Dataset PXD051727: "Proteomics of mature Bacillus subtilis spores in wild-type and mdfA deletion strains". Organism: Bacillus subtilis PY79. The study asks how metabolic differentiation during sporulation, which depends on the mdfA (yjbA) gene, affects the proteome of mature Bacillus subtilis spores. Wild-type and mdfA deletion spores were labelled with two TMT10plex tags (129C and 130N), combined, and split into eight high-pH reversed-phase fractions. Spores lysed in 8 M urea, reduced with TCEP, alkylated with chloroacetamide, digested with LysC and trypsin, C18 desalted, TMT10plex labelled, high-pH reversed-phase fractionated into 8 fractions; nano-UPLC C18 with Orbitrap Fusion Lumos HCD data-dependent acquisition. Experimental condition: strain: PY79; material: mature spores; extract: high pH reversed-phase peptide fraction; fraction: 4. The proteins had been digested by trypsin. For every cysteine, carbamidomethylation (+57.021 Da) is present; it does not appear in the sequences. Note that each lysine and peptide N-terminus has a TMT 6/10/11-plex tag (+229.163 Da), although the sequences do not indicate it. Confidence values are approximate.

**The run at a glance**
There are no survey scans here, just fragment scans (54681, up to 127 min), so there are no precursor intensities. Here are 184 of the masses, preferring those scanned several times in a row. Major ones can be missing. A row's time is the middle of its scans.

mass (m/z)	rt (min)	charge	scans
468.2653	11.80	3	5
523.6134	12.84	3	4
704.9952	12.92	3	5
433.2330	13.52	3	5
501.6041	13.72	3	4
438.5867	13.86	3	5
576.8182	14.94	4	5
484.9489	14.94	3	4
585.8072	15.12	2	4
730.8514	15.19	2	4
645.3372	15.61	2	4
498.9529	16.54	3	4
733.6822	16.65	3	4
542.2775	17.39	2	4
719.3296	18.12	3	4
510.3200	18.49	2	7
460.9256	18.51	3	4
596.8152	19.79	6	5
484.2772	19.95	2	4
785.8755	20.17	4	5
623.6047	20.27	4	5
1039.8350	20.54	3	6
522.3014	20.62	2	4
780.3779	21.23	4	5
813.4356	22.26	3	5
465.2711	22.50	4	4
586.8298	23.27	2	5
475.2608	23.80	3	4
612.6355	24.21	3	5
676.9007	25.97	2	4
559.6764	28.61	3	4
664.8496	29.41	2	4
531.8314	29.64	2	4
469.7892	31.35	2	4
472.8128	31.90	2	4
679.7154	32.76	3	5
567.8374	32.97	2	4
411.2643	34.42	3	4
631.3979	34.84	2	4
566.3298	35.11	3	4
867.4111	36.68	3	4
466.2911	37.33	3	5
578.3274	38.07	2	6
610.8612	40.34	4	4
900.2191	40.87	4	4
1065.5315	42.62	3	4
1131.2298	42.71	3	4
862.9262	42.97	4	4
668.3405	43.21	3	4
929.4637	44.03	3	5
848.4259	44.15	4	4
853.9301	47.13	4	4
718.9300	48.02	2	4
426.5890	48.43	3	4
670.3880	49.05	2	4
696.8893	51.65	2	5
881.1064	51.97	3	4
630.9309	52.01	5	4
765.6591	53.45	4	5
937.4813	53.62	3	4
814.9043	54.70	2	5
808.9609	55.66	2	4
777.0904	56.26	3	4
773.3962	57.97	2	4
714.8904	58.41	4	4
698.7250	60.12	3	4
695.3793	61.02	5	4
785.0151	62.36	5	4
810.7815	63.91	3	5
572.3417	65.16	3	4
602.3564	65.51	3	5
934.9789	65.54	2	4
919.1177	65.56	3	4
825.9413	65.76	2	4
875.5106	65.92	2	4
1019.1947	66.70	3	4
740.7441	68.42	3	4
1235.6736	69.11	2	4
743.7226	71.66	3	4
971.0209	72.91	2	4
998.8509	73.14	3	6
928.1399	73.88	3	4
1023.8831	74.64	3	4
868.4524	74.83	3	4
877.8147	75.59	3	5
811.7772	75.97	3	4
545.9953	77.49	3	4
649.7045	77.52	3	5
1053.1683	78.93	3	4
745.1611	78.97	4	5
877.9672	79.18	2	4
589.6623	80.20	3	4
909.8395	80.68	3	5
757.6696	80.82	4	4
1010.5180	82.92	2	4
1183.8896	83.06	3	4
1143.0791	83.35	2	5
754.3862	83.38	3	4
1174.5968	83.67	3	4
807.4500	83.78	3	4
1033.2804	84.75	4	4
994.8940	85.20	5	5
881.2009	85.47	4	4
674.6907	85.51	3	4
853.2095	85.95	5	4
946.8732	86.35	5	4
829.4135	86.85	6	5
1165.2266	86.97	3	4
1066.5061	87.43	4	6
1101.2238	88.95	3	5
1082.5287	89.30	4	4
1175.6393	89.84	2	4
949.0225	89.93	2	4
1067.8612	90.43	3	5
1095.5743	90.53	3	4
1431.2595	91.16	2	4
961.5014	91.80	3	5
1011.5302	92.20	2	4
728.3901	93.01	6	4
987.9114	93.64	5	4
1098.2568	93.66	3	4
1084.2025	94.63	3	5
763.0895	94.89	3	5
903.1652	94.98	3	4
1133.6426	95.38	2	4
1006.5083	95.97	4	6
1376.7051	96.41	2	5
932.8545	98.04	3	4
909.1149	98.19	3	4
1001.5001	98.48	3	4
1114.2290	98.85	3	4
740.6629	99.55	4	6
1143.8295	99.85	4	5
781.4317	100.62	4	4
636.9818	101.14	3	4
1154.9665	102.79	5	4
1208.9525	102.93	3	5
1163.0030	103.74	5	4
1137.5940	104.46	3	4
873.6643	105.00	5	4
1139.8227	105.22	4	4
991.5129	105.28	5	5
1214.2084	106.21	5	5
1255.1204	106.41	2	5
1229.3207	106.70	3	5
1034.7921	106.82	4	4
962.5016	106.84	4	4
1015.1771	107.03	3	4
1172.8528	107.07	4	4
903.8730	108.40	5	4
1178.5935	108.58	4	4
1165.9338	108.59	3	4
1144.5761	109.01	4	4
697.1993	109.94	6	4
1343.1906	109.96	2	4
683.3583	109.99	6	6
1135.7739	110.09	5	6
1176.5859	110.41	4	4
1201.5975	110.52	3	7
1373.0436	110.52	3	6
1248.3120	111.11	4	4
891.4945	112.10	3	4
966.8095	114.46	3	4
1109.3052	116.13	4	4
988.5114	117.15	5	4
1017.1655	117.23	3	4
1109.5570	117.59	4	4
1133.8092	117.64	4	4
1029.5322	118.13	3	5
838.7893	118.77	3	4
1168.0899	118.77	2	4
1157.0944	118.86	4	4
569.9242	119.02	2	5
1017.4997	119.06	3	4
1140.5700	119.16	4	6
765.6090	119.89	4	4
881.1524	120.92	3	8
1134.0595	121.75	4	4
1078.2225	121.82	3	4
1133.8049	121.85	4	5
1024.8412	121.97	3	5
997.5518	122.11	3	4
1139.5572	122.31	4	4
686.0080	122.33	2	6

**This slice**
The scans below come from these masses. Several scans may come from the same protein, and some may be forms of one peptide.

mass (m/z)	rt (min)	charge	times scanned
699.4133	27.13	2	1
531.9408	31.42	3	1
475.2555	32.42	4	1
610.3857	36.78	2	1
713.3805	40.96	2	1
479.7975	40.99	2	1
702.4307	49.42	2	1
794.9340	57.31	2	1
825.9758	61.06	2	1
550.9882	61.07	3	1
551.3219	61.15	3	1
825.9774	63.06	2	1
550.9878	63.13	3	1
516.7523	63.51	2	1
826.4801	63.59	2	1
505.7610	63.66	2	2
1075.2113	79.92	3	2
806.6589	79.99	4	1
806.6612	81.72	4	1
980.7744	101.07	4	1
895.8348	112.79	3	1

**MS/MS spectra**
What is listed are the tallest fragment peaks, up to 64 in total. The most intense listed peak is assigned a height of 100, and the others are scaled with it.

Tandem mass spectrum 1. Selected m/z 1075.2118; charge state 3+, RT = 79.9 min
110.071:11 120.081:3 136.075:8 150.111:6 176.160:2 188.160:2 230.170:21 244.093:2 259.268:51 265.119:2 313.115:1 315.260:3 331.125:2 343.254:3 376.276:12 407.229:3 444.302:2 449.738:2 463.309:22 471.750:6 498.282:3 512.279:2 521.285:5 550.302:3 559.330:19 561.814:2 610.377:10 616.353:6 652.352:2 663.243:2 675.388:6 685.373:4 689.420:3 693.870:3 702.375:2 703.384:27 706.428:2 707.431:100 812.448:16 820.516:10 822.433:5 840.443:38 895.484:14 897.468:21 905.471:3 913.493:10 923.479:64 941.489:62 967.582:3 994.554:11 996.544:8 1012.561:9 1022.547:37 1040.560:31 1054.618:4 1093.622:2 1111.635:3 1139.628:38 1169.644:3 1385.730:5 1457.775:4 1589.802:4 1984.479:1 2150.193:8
Fragment matches: 110.071 [immonium H], 120.081 [immonium F], 136.075 [immonium Y], 230.170 [tag ion], 244.093 [internal-QD], 265.119 [internal-YT], 313.115 [internal-QDS-H2O], 315.260 [a1], 331.125 [internal-QDS], 343.254 [b1], 376.276 [y1], 444.302 [b2], 463.309 [y2], 559.330 [b3], 610.377 [y3], 616.353 [b4], 675.388 [a5], 685.373 [b5-H2O], 689.420 [y4-H2O], 702.375 [b11++], 703.384 [b5], 707.431 [y4], 812.448 [a6], 820.516 [y5], 822.433 [b6-H2O], 840.443 [b6], 913.493 [a7], 923.479 [b7-H2O], 941.489 [b7], 967.582 [y6], 1012.561 [a8], 1022.547 [b8-H2O], 1040.560 [b8], 1054.618 [y7], 1111.635 [a9], 1139.628 [b9], 1169.644 [y8], 1385.730 [b11-H2O], 1589.802 [b13]
Rank 1: ITDGSHTVVYTADSSYQDSFIPFSK (prob. 0.99)

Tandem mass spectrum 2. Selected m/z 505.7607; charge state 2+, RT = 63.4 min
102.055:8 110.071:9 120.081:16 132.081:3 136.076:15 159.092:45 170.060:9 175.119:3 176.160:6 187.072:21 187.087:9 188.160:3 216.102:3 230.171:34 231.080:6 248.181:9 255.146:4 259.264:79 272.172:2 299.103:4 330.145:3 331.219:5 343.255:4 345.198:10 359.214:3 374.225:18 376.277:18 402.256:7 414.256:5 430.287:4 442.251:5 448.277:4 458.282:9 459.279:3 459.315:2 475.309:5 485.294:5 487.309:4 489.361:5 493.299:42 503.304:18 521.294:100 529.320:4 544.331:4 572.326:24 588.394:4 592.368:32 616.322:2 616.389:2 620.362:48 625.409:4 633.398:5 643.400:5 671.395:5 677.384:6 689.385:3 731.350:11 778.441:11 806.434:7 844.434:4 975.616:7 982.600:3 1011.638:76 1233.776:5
Fragment matches: 102.055 [immonium E], 120.081 [immonium F], 159.092 [immonium W], 187.072 [y2-H2O], 230.171 [tag ion], 374.225 [b2], 493.299 [a3], 521.294 [b3], 592.368 [a4], 620.362 [b4], 778.441 [a5], 806.434 [b5]
Rank 1: SGFVWEG (prob. 0.60); else none of these (prob. 0.40)

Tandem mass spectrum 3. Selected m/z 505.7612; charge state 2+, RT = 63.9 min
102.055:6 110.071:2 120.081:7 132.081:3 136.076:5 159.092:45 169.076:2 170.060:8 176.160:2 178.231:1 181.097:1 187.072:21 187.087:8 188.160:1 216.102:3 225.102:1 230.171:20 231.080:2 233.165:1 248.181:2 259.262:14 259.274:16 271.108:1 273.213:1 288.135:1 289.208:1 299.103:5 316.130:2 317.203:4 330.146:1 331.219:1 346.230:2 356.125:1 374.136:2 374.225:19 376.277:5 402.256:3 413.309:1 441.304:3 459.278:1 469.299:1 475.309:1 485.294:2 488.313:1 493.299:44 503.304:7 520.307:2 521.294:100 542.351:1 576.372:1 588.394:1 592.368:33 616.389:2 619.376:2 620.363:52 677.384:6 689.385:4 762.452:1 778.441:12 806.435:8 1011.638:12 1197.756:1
Fragment matches: 102.055 [immonium E], 120.081 [immonium F], 159.092 [immonium W], 187.072 [y2-H2O], 230.171 [tag ion], 288.135 [internal-WE-CO], 289.208 [a1], 316.130 [internal-WE], 317.203 [b1], 346.230 [a2], 374.225 [b2], 493.299 [a3], 521.294 [b3], 592.368 [a4], 620.363 [b4], 778.441 [a5], 806.435 [b5]
Rank 1: SGFVWEG (prob. 0.90)

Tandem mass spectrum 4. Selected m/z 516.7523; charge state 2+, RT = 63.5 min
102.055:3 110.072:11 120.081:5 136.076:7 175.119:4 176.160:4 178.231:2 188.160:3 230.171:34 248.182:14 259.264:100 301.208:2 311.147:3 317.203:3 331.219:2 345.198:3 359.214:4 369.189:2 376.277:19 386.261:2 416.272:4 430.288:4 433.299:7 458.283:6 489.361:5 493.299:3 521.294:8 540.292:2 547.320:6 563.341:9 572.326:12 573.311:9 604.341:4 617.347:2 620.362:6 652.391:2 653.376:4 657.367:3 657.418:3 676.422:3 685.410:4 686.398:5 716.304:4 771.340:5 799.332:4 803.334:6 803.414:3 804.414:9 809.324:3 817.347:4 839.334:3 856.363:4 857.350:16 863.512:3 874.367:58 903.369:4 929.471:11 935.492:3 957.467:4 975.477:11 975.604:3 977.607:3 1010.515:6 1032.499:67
Fragment matches: 120.081 [immonium F], 230.171 [tag ion], 317.203 [b1], 493.299 [a3], 521.294 [b3], 620.362 [b4], 716.304 [y6], 929.471 [a6], 957.467 [b6], 1032.499 [prec]
Rank 1: SGFVWEG and a sodium ion in place of a proton (+21.982 Da), position not fixed by the fragments (prob. 0.35); else none of these (prob. 0.65)

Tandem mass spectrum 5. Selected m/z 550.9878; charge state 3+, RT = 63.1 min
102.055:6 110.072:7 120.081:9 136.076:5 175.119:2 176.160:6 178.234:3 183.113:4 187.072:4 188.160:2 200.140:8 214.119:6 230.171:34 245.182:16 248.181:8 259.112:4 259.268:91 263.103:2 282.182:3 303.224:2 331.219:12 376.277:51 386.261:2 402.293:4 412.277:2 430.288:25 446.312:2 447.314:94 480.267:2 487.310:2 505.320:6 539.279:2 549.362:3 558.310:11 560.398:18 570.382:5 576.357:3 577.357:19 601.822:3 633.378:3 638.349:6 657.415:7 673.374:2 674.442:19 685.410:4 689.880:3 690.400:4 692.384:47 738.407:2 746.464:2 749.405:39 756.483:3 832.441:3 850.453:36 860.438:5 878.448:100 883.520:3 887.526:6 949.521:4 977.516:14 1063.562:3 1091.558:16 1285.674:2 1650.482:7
Fragment matches: 102.055 [immonium E], 120.081 [immonium F], 187.072 [internal-GE], 214.119 [internal-VN], 230.171 [tag ion], 263.103 [internal-FN(deam)], 303.224 [a1], 331.219 [b1], 376.277 [y1], 402.293 [a2], 412.277 [b2-H2O], 430.288 [b2], 447.314 [y2], 549.362 [a3], 560.398 [y3], 577.357 [b3], 657.415 [y4-NH3], 674.442 [y4], 692.384 [b4], 749.405 [b5], 756.483 [y5-NH3], 850.453 [a6], 860.438 [b6-H2O], 878.448 [b6], 949.521 [a7], 977.516 [b7], 1063.562 [a8], 1091.558 [b8]
Rank 1: TVFN(deam)GEVNIAK (prob. 0.99)

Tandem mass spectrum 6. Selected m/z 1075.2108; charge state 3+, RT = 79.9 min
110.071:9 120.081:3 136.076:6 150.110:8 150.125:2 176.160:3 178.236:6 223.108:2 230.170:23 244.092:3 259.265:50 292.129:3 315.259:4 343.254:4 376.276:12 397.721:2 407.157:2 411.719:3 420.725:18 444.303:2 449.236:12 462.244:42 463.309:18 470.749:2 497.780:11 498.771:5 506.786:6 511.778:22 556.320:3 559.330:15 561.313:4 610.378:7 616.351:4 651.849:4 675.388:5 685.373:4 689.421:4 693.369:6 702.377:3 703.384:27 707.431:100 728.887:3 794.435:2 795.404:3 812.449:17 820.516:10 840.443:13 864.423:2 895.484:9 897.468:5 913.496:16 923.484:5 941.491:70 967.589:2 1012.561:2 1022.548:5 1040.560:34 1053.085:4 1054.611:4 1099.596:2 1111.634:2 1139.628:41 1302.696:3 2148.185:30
Same precursor as scan 1 and at about the same time. Recurring here: scan 1's b11++, y1, y2, y3, y4, y5, y6 and y7.
Fragment matches: 110.071 [immonium H], 120.081 [immonium F], 136.076 [immonium Y], 230.170 [tag ion], 244.092 [internal-QD], 292.129 [internal-YQ], 315.259 [a1], 343.254 [b1], 376.276 [y1], 407.157 [internal-YQD], 411.719 [b6-H2O++], 420.725 [b6++], 444.303 [b2], 462.244 [b7-H2O++], 463.309 [y2], 511.778 [b8-H2O++], 559.330 [b3], 561.313 [b9-H2O++], 610.378 [y3], 616.351 [b4], 651.849 [b10++], 675.388 [a5], 685.373 [b5-H2O], 689.421 [y4-H2O], 693.369 [b11-H2O++], 702.377 [b11++], 703.384 [b5], 707.431 [y4], 728.887 [b12-H2O++], 795.404 [b13++], 812.449 [a6], 820.516 [y5], 840.443 [b6], 913.496 [a7], 923.484 [b7-H2O], 941.491 [b7], 967.589 [y6], 1012.561 [a8], 1022.548 [b8-H2O], 1040.560 [b8], 1054.611 [y7], 1111.634 [a9], 1139.628 [b9], 1302.696 [b10]
Rank 1: ITDGSHTVVYTADSSYQDSFIPFSK (prob. 0.99)

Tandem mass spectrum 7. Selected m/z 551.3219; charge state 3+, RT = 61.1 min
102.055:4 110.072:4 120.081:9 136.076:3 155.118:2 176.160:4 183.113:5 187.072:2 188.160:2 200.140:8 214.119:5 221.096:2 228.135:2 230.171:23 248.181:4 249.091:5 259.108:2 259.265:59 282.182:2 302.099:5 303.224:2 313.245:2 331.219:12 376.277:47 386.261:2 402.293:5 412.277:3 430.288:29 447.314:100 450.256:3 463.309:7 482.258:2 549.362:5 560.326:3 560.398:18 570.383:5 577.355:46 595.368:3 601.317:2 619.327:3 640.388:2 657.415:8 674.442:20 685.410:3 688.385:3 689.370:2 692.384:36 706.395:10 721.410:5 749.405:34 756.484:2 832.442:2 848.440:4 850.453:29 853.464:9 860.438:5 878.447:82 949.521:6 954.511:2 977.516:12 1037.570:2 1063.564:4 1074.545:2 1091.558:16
Fragment matches: 102.055 [immonium E], 120.081 [immonium F], 187.072 [internal-GE], 200.140 [internal-NI-CO], 214.119 [internal-VN], 228.135 [internal-NI], 230.171 [tag ion], 302.099 [internal-N(deam)GE], 303.224 [a1], 331.219 [b1], 376.277 [y1], 402.293 [a2], 412.277 [b2-H2O], 430.288 [b2], 447.314 [y2], 549.362 [a3], 560.398 [y3], 577.355 [b3], 657.415 [y4-NH3], 674.442 [y4], 692.384 [b4], 721.410 [a5], 749.405 [b5], 756.484 [y5-NH3], 850.453 [a6], 860.438 [b6-H2O], 878.447 [b6], 949.521 [a7], 977.516 [b7], 1063.564 [a8], 1091.558 [b8]
Rank 1: TVFN(deam)GEVNIAK selected as M+1 (prob. 0.90)

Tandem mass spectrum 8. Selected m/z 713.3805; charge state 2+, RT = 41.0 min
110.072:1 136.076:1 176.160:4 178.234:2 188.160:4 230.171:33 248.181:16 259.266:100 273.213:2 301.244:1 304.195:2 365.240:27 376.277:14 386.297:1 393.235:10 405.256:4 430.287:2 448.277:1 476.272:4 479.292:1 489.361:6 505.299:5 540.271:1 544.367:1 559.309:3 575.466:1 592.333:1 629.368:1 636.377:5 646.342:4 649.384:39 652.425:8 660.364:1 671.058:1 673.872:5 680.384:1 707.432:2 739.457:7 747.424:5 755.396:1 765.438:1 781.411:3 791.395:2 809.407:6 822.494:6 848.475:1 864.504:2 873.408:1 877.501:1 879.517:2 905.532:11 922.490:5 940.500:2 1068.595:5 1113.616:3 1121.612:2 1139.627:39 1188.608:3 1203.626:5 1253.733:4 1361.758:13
Fragment matches: 136.076 [immonium Y], 230.171 [tag ion], 365.240 [a1], 376.277 [y1], 393.235 [b1], 476.272 [b2-CH4SO], 489.361 [y2], 540.271 [b2], 652.425 [y3], 739.457 [y4], 822.494 [y5-CH4SO], 873.408 [b5-CH4SO]
Rank 1: YM(ox)M(ox)SYLK (prob. 0.99)

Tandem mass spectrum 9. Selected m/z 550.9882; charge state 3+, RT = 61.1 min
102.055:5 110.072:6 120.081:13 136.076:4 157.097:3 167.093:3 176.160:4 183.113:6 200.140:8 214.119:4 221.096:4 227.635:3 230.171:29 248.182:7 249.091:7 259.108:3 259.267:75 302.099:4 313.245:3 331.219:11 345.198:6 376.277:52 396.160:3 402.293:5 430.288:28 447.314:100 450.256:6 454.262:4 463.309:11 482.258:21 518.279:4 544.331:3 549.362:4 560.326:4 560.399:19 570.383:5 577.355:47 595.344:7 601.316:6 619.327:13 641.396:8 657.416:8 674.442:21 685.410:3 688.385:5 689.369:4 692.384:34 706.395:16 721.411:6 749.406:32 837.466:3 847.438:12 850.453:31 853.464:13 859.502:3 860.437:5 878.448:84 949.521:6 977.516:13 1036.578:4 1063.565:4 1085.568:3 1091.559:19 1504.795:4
Same precursor as scan 5, but 2 min earlier. Recurring here: that scan's b5, b6, b7, b8, y1, y2, y3 and y4.
Fragment matches: 102.055 [immonium E], 120.081 [immonium F], 214.119 [internal-VN], 230.171 [tag ion], 302.099 [internal-N(deam)GE], 331.219 [b1], 376.277 [y1], 402.293 [a2], 430.288 [b2], 447.314 [y2], 549.362 [a3], 560.399 [y3], 577.355 [b3], 657.416 [y4-NH3], 674.442 [y4], 692.384 [b4], 721.411 [a5], 749.406 [b5], 850.453 [a6], 860.437 [b6-H2O], 878.448 [b6], 949.521 [a7], 977.516 [b7], 1063.565 [a8], 1091.559 [b8]
Rank 1: TVFN(deam)GEVNIAK (prob. 0.99)

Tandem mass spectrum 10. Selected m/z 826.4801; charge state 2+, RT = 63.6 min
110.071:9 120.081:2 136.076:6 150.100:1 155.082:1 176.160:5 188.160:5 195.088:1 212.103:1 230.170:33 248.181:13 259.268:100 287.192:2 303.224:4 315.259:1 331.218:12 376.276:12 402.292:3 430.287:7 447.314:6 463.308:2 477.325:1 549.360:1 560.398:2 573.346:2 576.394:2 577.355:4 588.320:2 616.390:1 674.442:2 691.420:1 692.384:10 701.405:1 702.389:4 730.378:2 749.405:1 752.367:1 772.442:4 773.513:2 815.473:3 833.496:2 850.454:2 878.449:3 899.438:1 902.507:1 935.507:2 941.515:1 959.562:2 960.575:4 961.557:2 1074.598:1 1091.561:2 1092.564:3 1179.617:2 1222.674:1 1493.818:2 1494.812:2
Fragment matches: 120.081 [immonium F], 230.170 [tag ion], 303.224 [a1], 331.218 [b1], 376.276 [y1], 402.292 [a2], 430.287 [b2], 447.314 [y2], 549.360 [a3], 560.398 [y3], 577.355 [b3], 674.442 [y4], 692.384 [b4], 749.405 [b5], 773.513 [y5], 850.454 [a6], 878.449 [b6], 1074.598 [y8], 1091.561 [b8], 1092.564 [b8 13C]
Rank 1: TVFN(deam)GEVNIAK selected as M+1 (prob. 0.90)

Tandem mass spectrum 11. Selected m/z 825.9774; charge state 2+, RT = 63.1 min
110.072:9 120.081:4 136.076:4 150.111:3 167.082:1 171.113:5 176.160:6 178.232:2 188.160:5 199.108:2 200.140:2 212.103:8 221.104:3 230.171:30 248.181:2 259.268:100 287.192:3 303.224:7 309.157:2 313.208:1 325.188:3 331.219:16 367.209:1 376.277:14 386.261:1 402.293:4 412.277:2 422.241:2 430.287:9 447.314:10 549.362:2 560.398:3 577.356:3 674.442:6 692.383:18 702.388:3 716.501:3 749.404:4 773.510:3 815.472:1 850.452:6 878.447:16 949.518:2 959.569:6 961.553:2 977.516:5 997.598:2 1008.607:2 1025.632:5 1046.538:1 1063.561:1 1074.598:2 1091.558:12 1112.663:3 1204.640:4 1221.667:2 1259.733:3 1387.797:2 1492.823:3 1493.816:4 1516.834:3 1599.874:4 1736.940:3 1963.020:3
The same neutral mass as scan 5, in a different charge state and at about the same time. Recurring here: scan 5's b5, b6, b7, b8, y1, y2, y3 and y4.
Fragment matches: 120.081 [immonium F], 230.171 [tag ion], 303.224 [a1], 331.219 [b1], 376.277 [y1], 402.293 [a2], 412.277 [b2-H2O], 430.287 [b2], 447.314 [y2], 549.362 [a3], 560.398 [y3], 577.356 [b3], 674.442 [y4], 692.383 [b4], 749.404 [b5], 773.510 [y5], 850.452 [a6], 878.447 [b6], 949.518 [a7], 959.569 [y7], 977.516 [b7], 1063.561 [a8], 1074.598 [y8], 1091.558 [b8], 1204.640 [b9], 1221.667 [y9]
Rank 1: TVFN(deam)GEVNIAK (prob. 0.99)

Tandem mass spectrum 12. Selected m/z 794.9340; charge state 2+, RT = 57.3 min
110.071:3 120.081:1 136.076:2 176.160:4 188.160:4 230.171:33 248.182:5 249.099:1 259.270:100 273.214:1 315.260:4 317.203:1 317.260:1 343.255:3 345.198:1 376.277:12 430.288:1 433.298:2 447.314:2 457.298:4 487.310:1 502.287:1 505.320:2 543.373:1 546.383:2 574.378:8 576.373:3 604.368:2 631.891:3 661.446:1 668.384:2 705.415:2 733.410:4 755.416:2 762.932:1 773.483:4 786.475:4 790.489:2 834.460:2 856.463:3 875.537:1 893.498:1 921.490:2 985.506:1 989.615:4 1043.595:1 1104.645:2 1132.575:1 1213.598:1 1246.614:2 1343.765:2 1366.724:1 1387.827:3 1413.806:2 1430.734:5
Fragment matches: 120.081 [immonium F], 136.076 [immonium Y], 230.171 [tag ion], 315.260 [a1], 343.255 [b1], 376.277 [y1], 457.298 [b2], 487.310 [y2-H2O], 505.320 [y2], 576.373 [a3], 604.368 [b3], 668.384 [y3], 705.415 [a4], 733.410 [b4], 755.416 [y4], 834.460 [b5], 856.463 [y5], 893.498 [a6], 921.490 [b6], 985.506 [y6], 1132.575 [y7], 1213.598 [b8], 1246.614 [y8]
Rank 1: LNFETSYEK (prob. 0.99)

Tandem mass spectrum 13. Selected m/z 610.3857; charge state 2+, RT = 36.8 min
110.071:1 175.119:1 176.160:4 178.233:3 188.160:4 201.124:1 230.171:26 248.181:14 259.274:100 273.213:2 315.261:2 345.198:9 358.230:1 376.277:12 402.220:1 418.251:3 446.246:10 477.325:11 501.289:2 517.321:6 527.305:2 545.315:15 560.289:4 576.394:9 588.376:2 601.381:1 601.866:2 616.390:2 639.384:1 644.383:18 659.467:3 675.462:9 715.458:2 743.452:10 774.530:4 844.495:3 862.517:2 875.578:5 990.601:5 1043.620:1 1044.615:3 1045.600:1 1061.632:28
Fragment matches: 230.171 [tag ion], 345.198 [b1], 376.277 [y1], 418.251 [a2], 446.246 [b2], 477.325 [y2], 517.321 [a3], 527.305 [b3-H2O], 545.315 [b3], 576.394 [y3], 601.381 [prec-H2O++], 616.390 [a4], 644.383 [b4], 675.462 [y4], 715.458 [a5], 743.452 [b5], 774.530 [y5], 844.495 [b6], 875.578 [y6]
Rank 1: DTVVVTK (prob. 0.99)

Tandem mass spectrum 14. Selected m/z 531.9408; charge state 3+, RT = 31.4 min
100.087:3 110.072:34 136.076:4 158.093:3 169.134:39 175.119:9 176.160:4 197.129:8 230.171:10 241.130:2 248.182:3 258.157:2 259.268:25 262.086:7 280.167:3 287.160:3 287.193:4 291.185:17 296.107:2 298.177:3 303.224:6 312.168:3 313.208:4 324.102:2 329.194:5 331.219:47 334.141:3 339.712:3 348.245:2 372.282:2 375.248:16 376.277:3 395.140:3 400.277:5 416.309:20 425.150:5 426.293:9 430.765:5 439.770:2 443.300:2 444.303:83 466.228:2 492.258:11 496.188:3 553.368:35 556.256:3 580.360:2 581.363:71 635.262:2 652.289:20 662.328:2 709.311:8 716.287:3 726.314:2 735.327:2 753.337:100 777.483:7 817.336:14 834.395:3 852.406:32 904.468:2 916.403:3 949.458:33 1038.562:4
Fragment matches: 110.072 [immonium H], 136.076 [immonium Y], 158.093 [y1-NH3], 169.134 [internal-PV-CO], 175.119 [y1], 197.129 [internal-PV], 230.171 [tag ion], 258.157 [y2-CH4SO], 262.086 [internal-TC], 280.167 [internal-PVT-H2O], 291.185 [b3++], 296.107 [internal-CY-CO], 298.177 [internal-PVT], 303.224 [a1], 324.102 [internal-CY], 329.194 [y3-CH4SO], 331.219 [b1], 339.712 [b4++], 395.140 [internal-CYA], 416.309 [a2], 425.150 [internal-TCY], 426.293 [b2-H2O], 430.765 [b6-H2O++], 439.770 [b6++], 444.303 [b2], 492.258 [y4-CH4SO], 496.188 [internal-TCYA], 553.368 [a3], 556.256 [y4], 581.363 [b3], 652.289 [y5-CH4SO], 716.287 [y5], 753.337 [y6-CH4SO], 777.483 [b5], 817.336 [y6], 852.406 [y7-CH4SO], 916.403 [y7], 949.458 [y8-CH4SO], 1038.562 [b7]
Rank 1: TIHPVTCYAM(ox)R (prob. 0.99)

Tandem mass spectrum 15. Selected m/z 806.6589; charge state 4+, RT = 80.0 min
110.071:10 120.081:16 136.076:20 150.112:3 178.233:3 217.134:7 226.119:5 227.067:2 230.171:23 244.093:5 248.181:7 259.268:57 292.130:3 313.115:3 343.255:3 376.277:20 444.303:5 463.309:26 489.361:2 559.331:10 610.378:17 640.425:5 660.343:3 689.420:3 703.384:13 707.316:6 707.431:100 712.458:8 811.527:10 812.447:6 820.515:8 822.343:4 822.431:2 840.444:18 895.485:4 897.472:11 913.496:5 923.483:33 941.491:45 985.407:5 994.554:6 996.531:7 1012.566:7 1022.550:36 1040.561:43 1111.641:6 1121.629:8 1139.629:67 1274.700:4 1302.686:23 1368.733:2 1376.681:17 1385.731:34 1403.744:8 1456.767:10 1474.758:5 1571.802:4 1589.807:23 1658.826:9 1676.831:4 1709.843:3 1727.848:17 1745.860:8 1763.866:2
Same neutral mass as scan 6, in a different charge state and at about the same time. The peaks in common include scan 6's b8, b9, b10, y1, y2, y3, y4 and y5.
Fragment matches: 110.071 [immonium H], 120.081 [immonium F], 136.076 [immonium Y], 230.171 [tag ion], 244.093 [internal-QD], 292.130 [internal-YQ], 343.255 [b1], 376.277 [y1], 444.303 [b2], 463.309 [y2], 559.331 [b3], 610.378 [y3], 689.420 [y4-H2O], 703.384 [b5], 707.431 [y4], 812.447 [a6], 820.515 [y5], 822.431 [b6-H2O], 840.444 [b6], 913.496 [a7], 923.483 [b7-H2O], 941.491 [b7], 1012.566 [a8], 1022.550 [b8-H2O], 1040.561 [b8], 1111.641 [a9], 1121.629 [b9-H2O], 1139.629 [b9], 1274.700 [a10], 1302.686 [b10], 1385.731 [b11-H2O], 1403.744 [b11], 1456.767 [b12-H2O], 1571.802 [b13-H2O], 1589.807 [b13], 1658.826 [b14-H2O], 1676.831 [b14], 1745.860 [b15-H2O], 1763.866 [b15]
Rank 1: ITDGSHTVVYTADSSYQDSFIPFSK (prob. 0.99)

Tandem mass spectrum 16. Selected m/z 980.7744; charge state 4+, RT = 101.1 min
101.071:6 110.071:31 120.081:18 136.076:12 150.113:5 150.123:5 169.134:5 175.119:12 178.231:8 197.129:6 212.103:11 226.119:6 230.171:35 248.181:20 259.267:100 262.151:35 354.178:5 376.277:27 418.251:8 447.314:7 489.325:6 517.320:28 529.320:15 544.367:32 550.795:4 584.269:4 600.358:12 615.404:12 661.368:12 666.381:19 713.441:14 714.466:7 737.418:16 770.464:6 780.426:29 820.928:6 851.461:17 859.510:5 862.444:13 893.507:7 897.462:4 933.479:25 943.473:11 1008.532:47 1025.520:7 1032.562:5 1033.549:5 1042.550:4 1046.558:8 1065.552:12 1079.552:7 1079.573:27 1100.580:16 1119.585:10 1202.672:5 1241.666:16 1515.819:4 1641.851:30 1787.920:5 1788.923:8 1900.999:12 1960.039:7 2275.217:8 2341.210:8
Fragment matches: 110.071 [immonium H], 120.081 [immonium F], 175.119 [y1], 230.171 [tag ion], 418.251 [b2], 489.325 [a3], 517.320 [b3], 584.269 [internal-PVGTND], 661.368 [y5], 713.441 [b5], 770.464 [b6], 862.444 [y7], 933.479 [y8], 1046.558 [b18++], 1100.580 [b9], 1119.585 [y10], 1515.819 [y14]
Rank 1: STVPVGTNDLIN(deam)GLITEHLAEPVSISVASNPEFLR (prob. 0.80); else none of these (prob. 0.20)

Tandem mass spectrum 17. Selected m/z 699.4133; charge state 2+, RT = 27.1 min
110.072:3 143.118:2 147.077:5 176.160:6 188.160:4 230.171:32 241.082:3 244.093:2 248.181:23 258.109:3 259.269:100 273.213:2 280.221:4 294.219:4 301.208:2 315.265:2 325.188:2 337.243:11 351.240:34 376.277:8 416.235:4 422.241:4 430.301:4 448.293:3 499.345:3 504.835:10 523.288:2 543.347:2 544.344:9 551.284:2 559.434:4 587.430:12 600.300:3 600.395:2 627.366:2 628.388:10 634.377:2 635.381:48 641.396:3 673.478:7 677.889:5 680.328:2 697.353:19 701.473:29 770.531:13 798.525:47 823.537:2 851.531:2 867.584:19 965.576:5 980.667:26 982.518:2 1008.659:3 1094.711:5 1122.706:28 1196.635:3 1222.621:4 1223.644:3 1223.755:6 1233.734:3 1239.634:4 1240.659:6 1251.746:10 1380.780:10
Fragment matches: 147.077 [y1], 230.171 [tag ion], 258.109 [y2-H2O], 325.188 [internal-PIN], 422.241 [internal-NPPI], 448.293 [b4++], 504.835 [b5++], 551.284 [internal-PPINE], 559.434 [a1], 587.430 [b1], 600.300 [y5], 673.478 [a2], 680.328 [y6-NH3], 697.353 [y6], 701.473 [b2], 770.531 [a3], 798.525 [b3], 980.667 [a5], 1008.659 [b5], 1094.711 [a6], 1122.706 [b6], 1223.755 [a7], 1233.734 [b7-H2O], 1251.746 [b7]
Rank 1: KNPPINEQ (prob. 0.99)

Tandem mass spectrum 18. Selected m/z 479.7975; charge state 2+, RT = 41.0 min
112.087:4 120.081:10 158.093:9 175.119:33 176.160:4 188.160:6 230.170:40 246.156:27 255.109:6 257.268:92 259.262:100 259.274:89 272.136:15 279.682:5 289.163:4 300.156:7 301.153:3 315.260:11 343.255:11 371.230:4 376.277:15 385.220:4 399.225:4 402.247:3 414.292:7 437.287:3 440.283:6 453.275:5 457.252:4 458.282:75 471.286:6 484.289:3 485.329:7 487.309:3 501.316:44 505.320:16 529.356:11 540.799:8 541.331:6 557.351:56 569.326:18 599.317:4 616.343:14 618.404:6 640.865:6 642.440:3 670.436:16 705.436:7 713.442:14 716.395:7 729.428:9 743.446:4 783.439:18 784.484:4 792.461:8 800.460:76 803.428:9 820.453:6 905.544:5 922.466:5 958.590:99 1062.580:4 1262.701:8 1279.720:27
Fragment matches: 112.087 [immonium R-NH3], 158.093 [y1-NH3], 175.119 [y1], 230.170 [tag ion], 246.156 [y2], 315.260 [a1], 343.255 [b1], 414.292 [b2], 471.286 [prec-NH3++], 485.329 [b3], 599.317 [y6-NH3], 616.343 [y6], 713.442 [b5], 784.484 [b6], 958.590 [prec]
Rank 1: LAALDAR (prob. 0.75); else IAVAEAR (prob. 0.15)

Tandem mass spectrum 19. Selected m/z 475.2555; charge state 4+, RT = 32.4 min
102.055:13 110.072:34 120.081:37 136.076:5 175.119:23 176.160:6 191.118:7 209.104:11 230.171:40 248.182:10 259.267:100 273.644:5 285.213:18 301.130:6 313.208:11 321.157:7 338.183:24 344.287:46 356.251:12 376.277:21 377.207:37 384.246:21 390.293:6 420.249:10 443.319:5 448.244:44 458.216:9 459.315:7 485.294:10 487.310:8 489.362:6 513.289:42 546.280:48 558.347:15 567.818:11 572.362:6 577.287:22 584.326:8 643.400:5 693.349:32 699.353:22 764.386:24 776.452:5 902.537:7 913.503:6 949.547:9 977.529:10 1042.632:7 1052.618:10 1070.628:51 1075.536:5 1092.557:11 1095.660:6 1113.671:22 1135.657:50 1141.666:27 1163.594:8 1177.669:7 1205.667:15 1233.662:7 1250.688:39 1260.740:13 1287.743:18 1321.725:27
Fragment matches: 102.055 [immonium E], 120.081 [immonium F], 175.119 [y1], 273.644 [y4++], 546.280 [y4], 693.349 [y5], 764.386 [y6], 1233.662 [y8-NH3], 1250.688 [y8], 1321.725 [y9]
Rank 1: SEEAEKAFLEER selected as M+2 (prob. 0.90)

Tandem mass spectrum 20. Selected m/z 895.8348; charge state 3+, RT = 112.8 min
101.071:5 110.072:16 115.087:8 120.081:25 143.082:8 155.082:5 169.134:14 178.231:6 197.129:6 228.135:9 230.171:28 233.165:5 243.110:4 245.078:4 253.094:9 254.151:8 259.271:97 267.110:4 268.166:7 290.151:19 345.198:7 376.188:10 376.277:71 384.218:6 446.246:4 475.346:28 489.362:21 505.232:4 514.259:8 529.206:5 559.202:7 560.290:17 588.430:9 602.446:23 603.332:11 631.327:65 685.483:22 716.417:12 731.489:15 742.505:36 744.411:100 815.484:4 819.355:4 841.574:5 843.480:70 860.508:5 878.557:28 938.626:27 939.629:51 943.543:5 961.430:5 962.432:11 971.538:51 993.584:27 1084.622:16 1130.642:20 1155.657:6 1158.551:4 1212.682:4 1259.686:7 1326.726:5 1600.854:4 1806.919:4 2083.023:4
Fragment matches: 101.071 [immonium Q], 110.072 [immonium H], 120.081 [immonium F], 228.135 [internal-VQ], 230.171 [tag ion], 243.110 [internal-AGN], 253.094 [internal-HD], 267.110 [internal-EH], 345.198 [b1], 376.277 [y1], 446.246 [b2], 489.362 [y2], 505.232 [internal-DFEL], 529.206 [internal-EHDF], 560.290 [b3], 602.446 [y3], 603.332 [a4], 631.327 [b4], 716.417 [a5], 731.489 [y4], 744.411 [b5], 815.484 [a6], 843.480 [b6], 878.557 [y5], 943.543 [a7], 971.538 [b7], 993.584 [y6], 1084.622 [b8], 1130.642 [y7], 1155.657 [b9], 1212.682 [b10], 1259.686 [y8], 1326.726 [b11], 1600.854 [y12], 1806.919 [b15], 2083.023 [b17]
Rank 1: DTNALVQIAGNVEHDFELLK selected as M+1 (prob. 0.90)

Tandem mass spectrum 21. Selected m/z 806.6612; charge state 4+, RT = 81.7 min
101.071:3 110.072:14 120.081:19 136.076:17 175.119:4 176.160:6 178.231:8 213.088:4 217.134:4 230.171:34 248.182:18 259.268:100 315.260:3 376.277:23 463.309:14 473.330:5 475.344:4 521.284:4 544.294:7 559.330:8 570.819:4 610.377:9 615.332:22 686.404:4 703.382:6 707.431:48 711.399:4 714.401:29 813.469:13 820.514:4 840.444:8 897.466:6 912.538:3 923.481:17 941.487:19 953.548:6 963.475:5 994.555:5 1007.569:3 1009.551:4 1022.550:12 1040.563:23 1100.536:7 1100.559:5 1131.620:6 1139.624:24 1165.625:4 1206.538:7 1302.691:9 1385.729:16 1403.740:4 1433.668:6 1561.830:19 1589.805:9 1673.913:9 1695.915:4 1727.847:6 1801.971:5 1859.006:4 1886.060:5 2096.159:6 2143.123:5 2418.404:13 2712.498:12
The same neutral mass as scan 1, at another charge, but 2 min later. Shared peaks include that scan's b8, b9, b13, y1, y2, y3, y4 and y5.
Fragment matches: 101.071 [immonium Q], 110.072 [immonium H], 120.081 [immonium F], 136.076 [immonium Y], 230.171 [tag ion], 315.260 [a1], 376.277 [y1], 463.309 [y2], 559.330 [b3], 610.377 [y3], 703.382 [b5], 707.431 [y4], 820.514 [y5], 840.444 [b6], 923.481 [b7-H2O], 941.487 [b7], 1022.550 [b8-H2O], 1040.563 [b8], 1139.624 [b9], 1302.691 [b10], 1385.729 [b11-H2O], 1403.740 [b11], 1589.805 [b13]
Rank 1: ITDGSHTVVYTADSSYQDSFIPFSK (prob. 0.99)

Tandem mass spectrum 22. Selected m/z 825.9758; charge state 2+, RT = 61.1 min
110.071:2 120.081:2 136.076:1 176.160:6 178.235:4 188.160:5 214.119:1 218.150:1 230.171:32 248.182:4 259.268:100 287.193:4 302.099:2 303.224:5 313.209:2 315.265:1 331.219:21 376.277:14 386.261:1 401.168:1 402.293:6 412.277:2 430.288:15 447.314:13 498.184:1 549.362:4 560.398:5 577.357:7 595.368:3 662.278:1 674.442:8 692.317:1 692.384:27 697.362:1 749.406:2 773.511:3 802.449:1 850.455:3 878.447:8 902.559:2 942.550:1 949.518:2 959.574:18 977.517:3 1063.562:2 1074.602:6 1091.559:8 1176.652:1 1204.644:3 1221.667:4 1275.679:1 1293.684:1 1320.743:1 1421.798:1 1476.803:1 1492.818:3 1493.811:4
The same precursor as scan 11, but 2 min earlier. Shared peaks include that scan's y1, y2, y3, y4, y5, y7, y8 and y9.
Fragment matches: 120.081 [immonium F], 214.119 [internal-VN], 230.171 [tag ion], 302.099 [internal-N(deam)GE], 303.224 [a1], 331.219 [b1], 376.277 [y1], 401.168 [internal-N(deam)GEV], 402.293 [a2], 412.277 [b2-H2O], 430.288 [b2], 447.314 [y2], 549.362 [a3], 560.398 [y3], 577.357 [b3], 674.442 [y4], 692.384 [b4], 749.406 [b5], 773.511 [y5], 850.455 [a6], 878.447 [b6], 902.559 [y6], 942.550 [y7-NH3], 949.518 [a7], 959.574 [y7], 977.517 [b7], 1063.562 [a8], 1074.602 [y8], 1091.559 [b8], 1176.652 [a9], 1204.644 [b9], 1221.667 [y9], 1275.679 [b10], 1320.743 [y10]
Rank 1: TVFN(deam)GEVNIAK (prob. 0.99)

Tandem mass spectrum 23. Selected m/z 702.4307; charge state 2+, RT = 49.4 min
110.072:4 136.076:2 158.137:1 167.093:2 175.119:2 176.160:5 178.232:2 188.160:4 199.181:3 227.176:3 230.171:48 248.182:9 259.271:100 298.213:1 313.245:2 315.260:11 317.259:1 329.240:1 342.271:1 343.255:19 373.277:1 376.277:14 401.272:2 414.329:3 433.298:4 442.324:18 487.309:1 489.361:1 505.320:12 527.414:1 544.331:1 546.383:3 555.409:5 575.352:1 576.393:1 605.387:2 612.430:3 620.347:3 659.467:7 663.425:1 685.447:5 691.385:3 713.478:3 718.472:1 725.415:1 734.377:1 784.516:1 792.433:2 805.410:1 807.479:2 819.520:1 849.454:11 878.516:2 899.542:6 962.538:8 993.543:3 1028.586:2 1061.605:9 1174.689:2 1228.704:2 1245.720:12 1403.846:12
Fragment matches: 230.171 [tag ion], 315.260 [a1], 343.255 [b1], 376.277 [y1], 414.329 [a2], 442.324 [b2], 487.309 [y2-H2O], 505.320 [y2], 527.414 [a3], 555.409 [b3], 612.430 [b4], 620.347 [y3], 691.385 [y4], 713.478 [b5], 784.516 [b6], 792.433 [y5], 849.454 [y6], 899.542 [b7], 962.538 [y7], 1028.586 [b8], 1061.605 [y8], 1403.846 [prec]
Rank 1: IVIGTADEK (prob. 0.99)

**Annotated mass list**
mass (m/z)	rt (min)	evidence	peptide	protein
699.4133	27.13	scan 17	KNPPINEQ	yneF
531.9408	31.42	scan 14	TIHPVTCYAM(ox)R	yhfI
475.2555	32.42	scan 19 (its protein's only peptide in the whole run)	SEEAEKAFLEER selected as M+2	yjiB (rests on one peptide)
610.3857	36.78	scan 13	DTVVVTK	ywqF
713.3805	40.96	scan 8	YM(ox)M(ox)SYLK	yneF
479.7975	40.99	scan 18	LAALDAR (uncertain)	ywqF, if the peptide is right
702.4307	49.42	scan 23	IVIGTADEK	ywqF
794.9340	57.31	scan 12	LNFETSYEK	ywqF
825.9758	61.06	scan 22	TVFN(deam)GEVNIAK	yhfI
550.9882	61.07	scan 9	TVFN(deam)GEVNIAK	yhfI
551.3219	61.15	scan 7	TVFN(deam)GEVNIAK selected as M+1	yhfI
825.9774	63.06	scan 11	TVFN(deam)GEVNIAK	yhfI
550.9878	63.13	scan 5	TVFN(deam)GEVNIAK	yhfI
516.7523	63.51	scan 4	SGFVWEG plus a sodium ion in place of a proton (+21.982 Da), site not determined (only a guess)	yhfI, if the peptide is right
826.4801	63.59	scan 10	TVFN(deam)GEVNIAK selected as M+1	yhfI
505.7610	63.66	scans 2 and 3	SGFVWEG	yhfI
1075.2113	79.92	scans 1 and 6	ITDGSHTVVYTADSSYQDSFIPFSK	yhfI
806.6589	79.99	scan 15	ITDGSHTVVYTADSSYQDSFIPFSK	yhfI
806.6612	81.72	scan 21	ITDGSHTVVYTADSSYQDSFIPFSK	yhfI
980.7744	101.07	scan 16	STVPVGTNDLIN(deam)GLITEHLAEPVSISVASNPEFLR (uncertain)	ywqF, if the peptide is right
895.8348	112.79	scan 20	DTNALVQIAGNVEHDFELLK selected as M+1	ywqF

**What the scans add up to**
- Scans 1, 3, 5, 6, 7, 9, 10, 11, 14, 15, 21 and 22: 4 peptides of Probable metallo-hydrolase YhfI (yhfI, O07607). These scans cover residues 132-167 and 227-244 of its 244 residues. Scans 2 and 4 may belong here too.
- Scans 8 and 17: 2 peptides of UPF0154 protein YneF (yneF, P45708). These scans cover residues 28-42 of its 72 residues.
- Scans 12, 13, 20 and 23: 4 peptides of UDP-glucose 6-dehydrogenase YwqF (ywqF, P96718). These scans cover residues 64-72, 113-119, 168-176 and 264-283 of its 440 residues. Scans 16 and 18 may belong here too.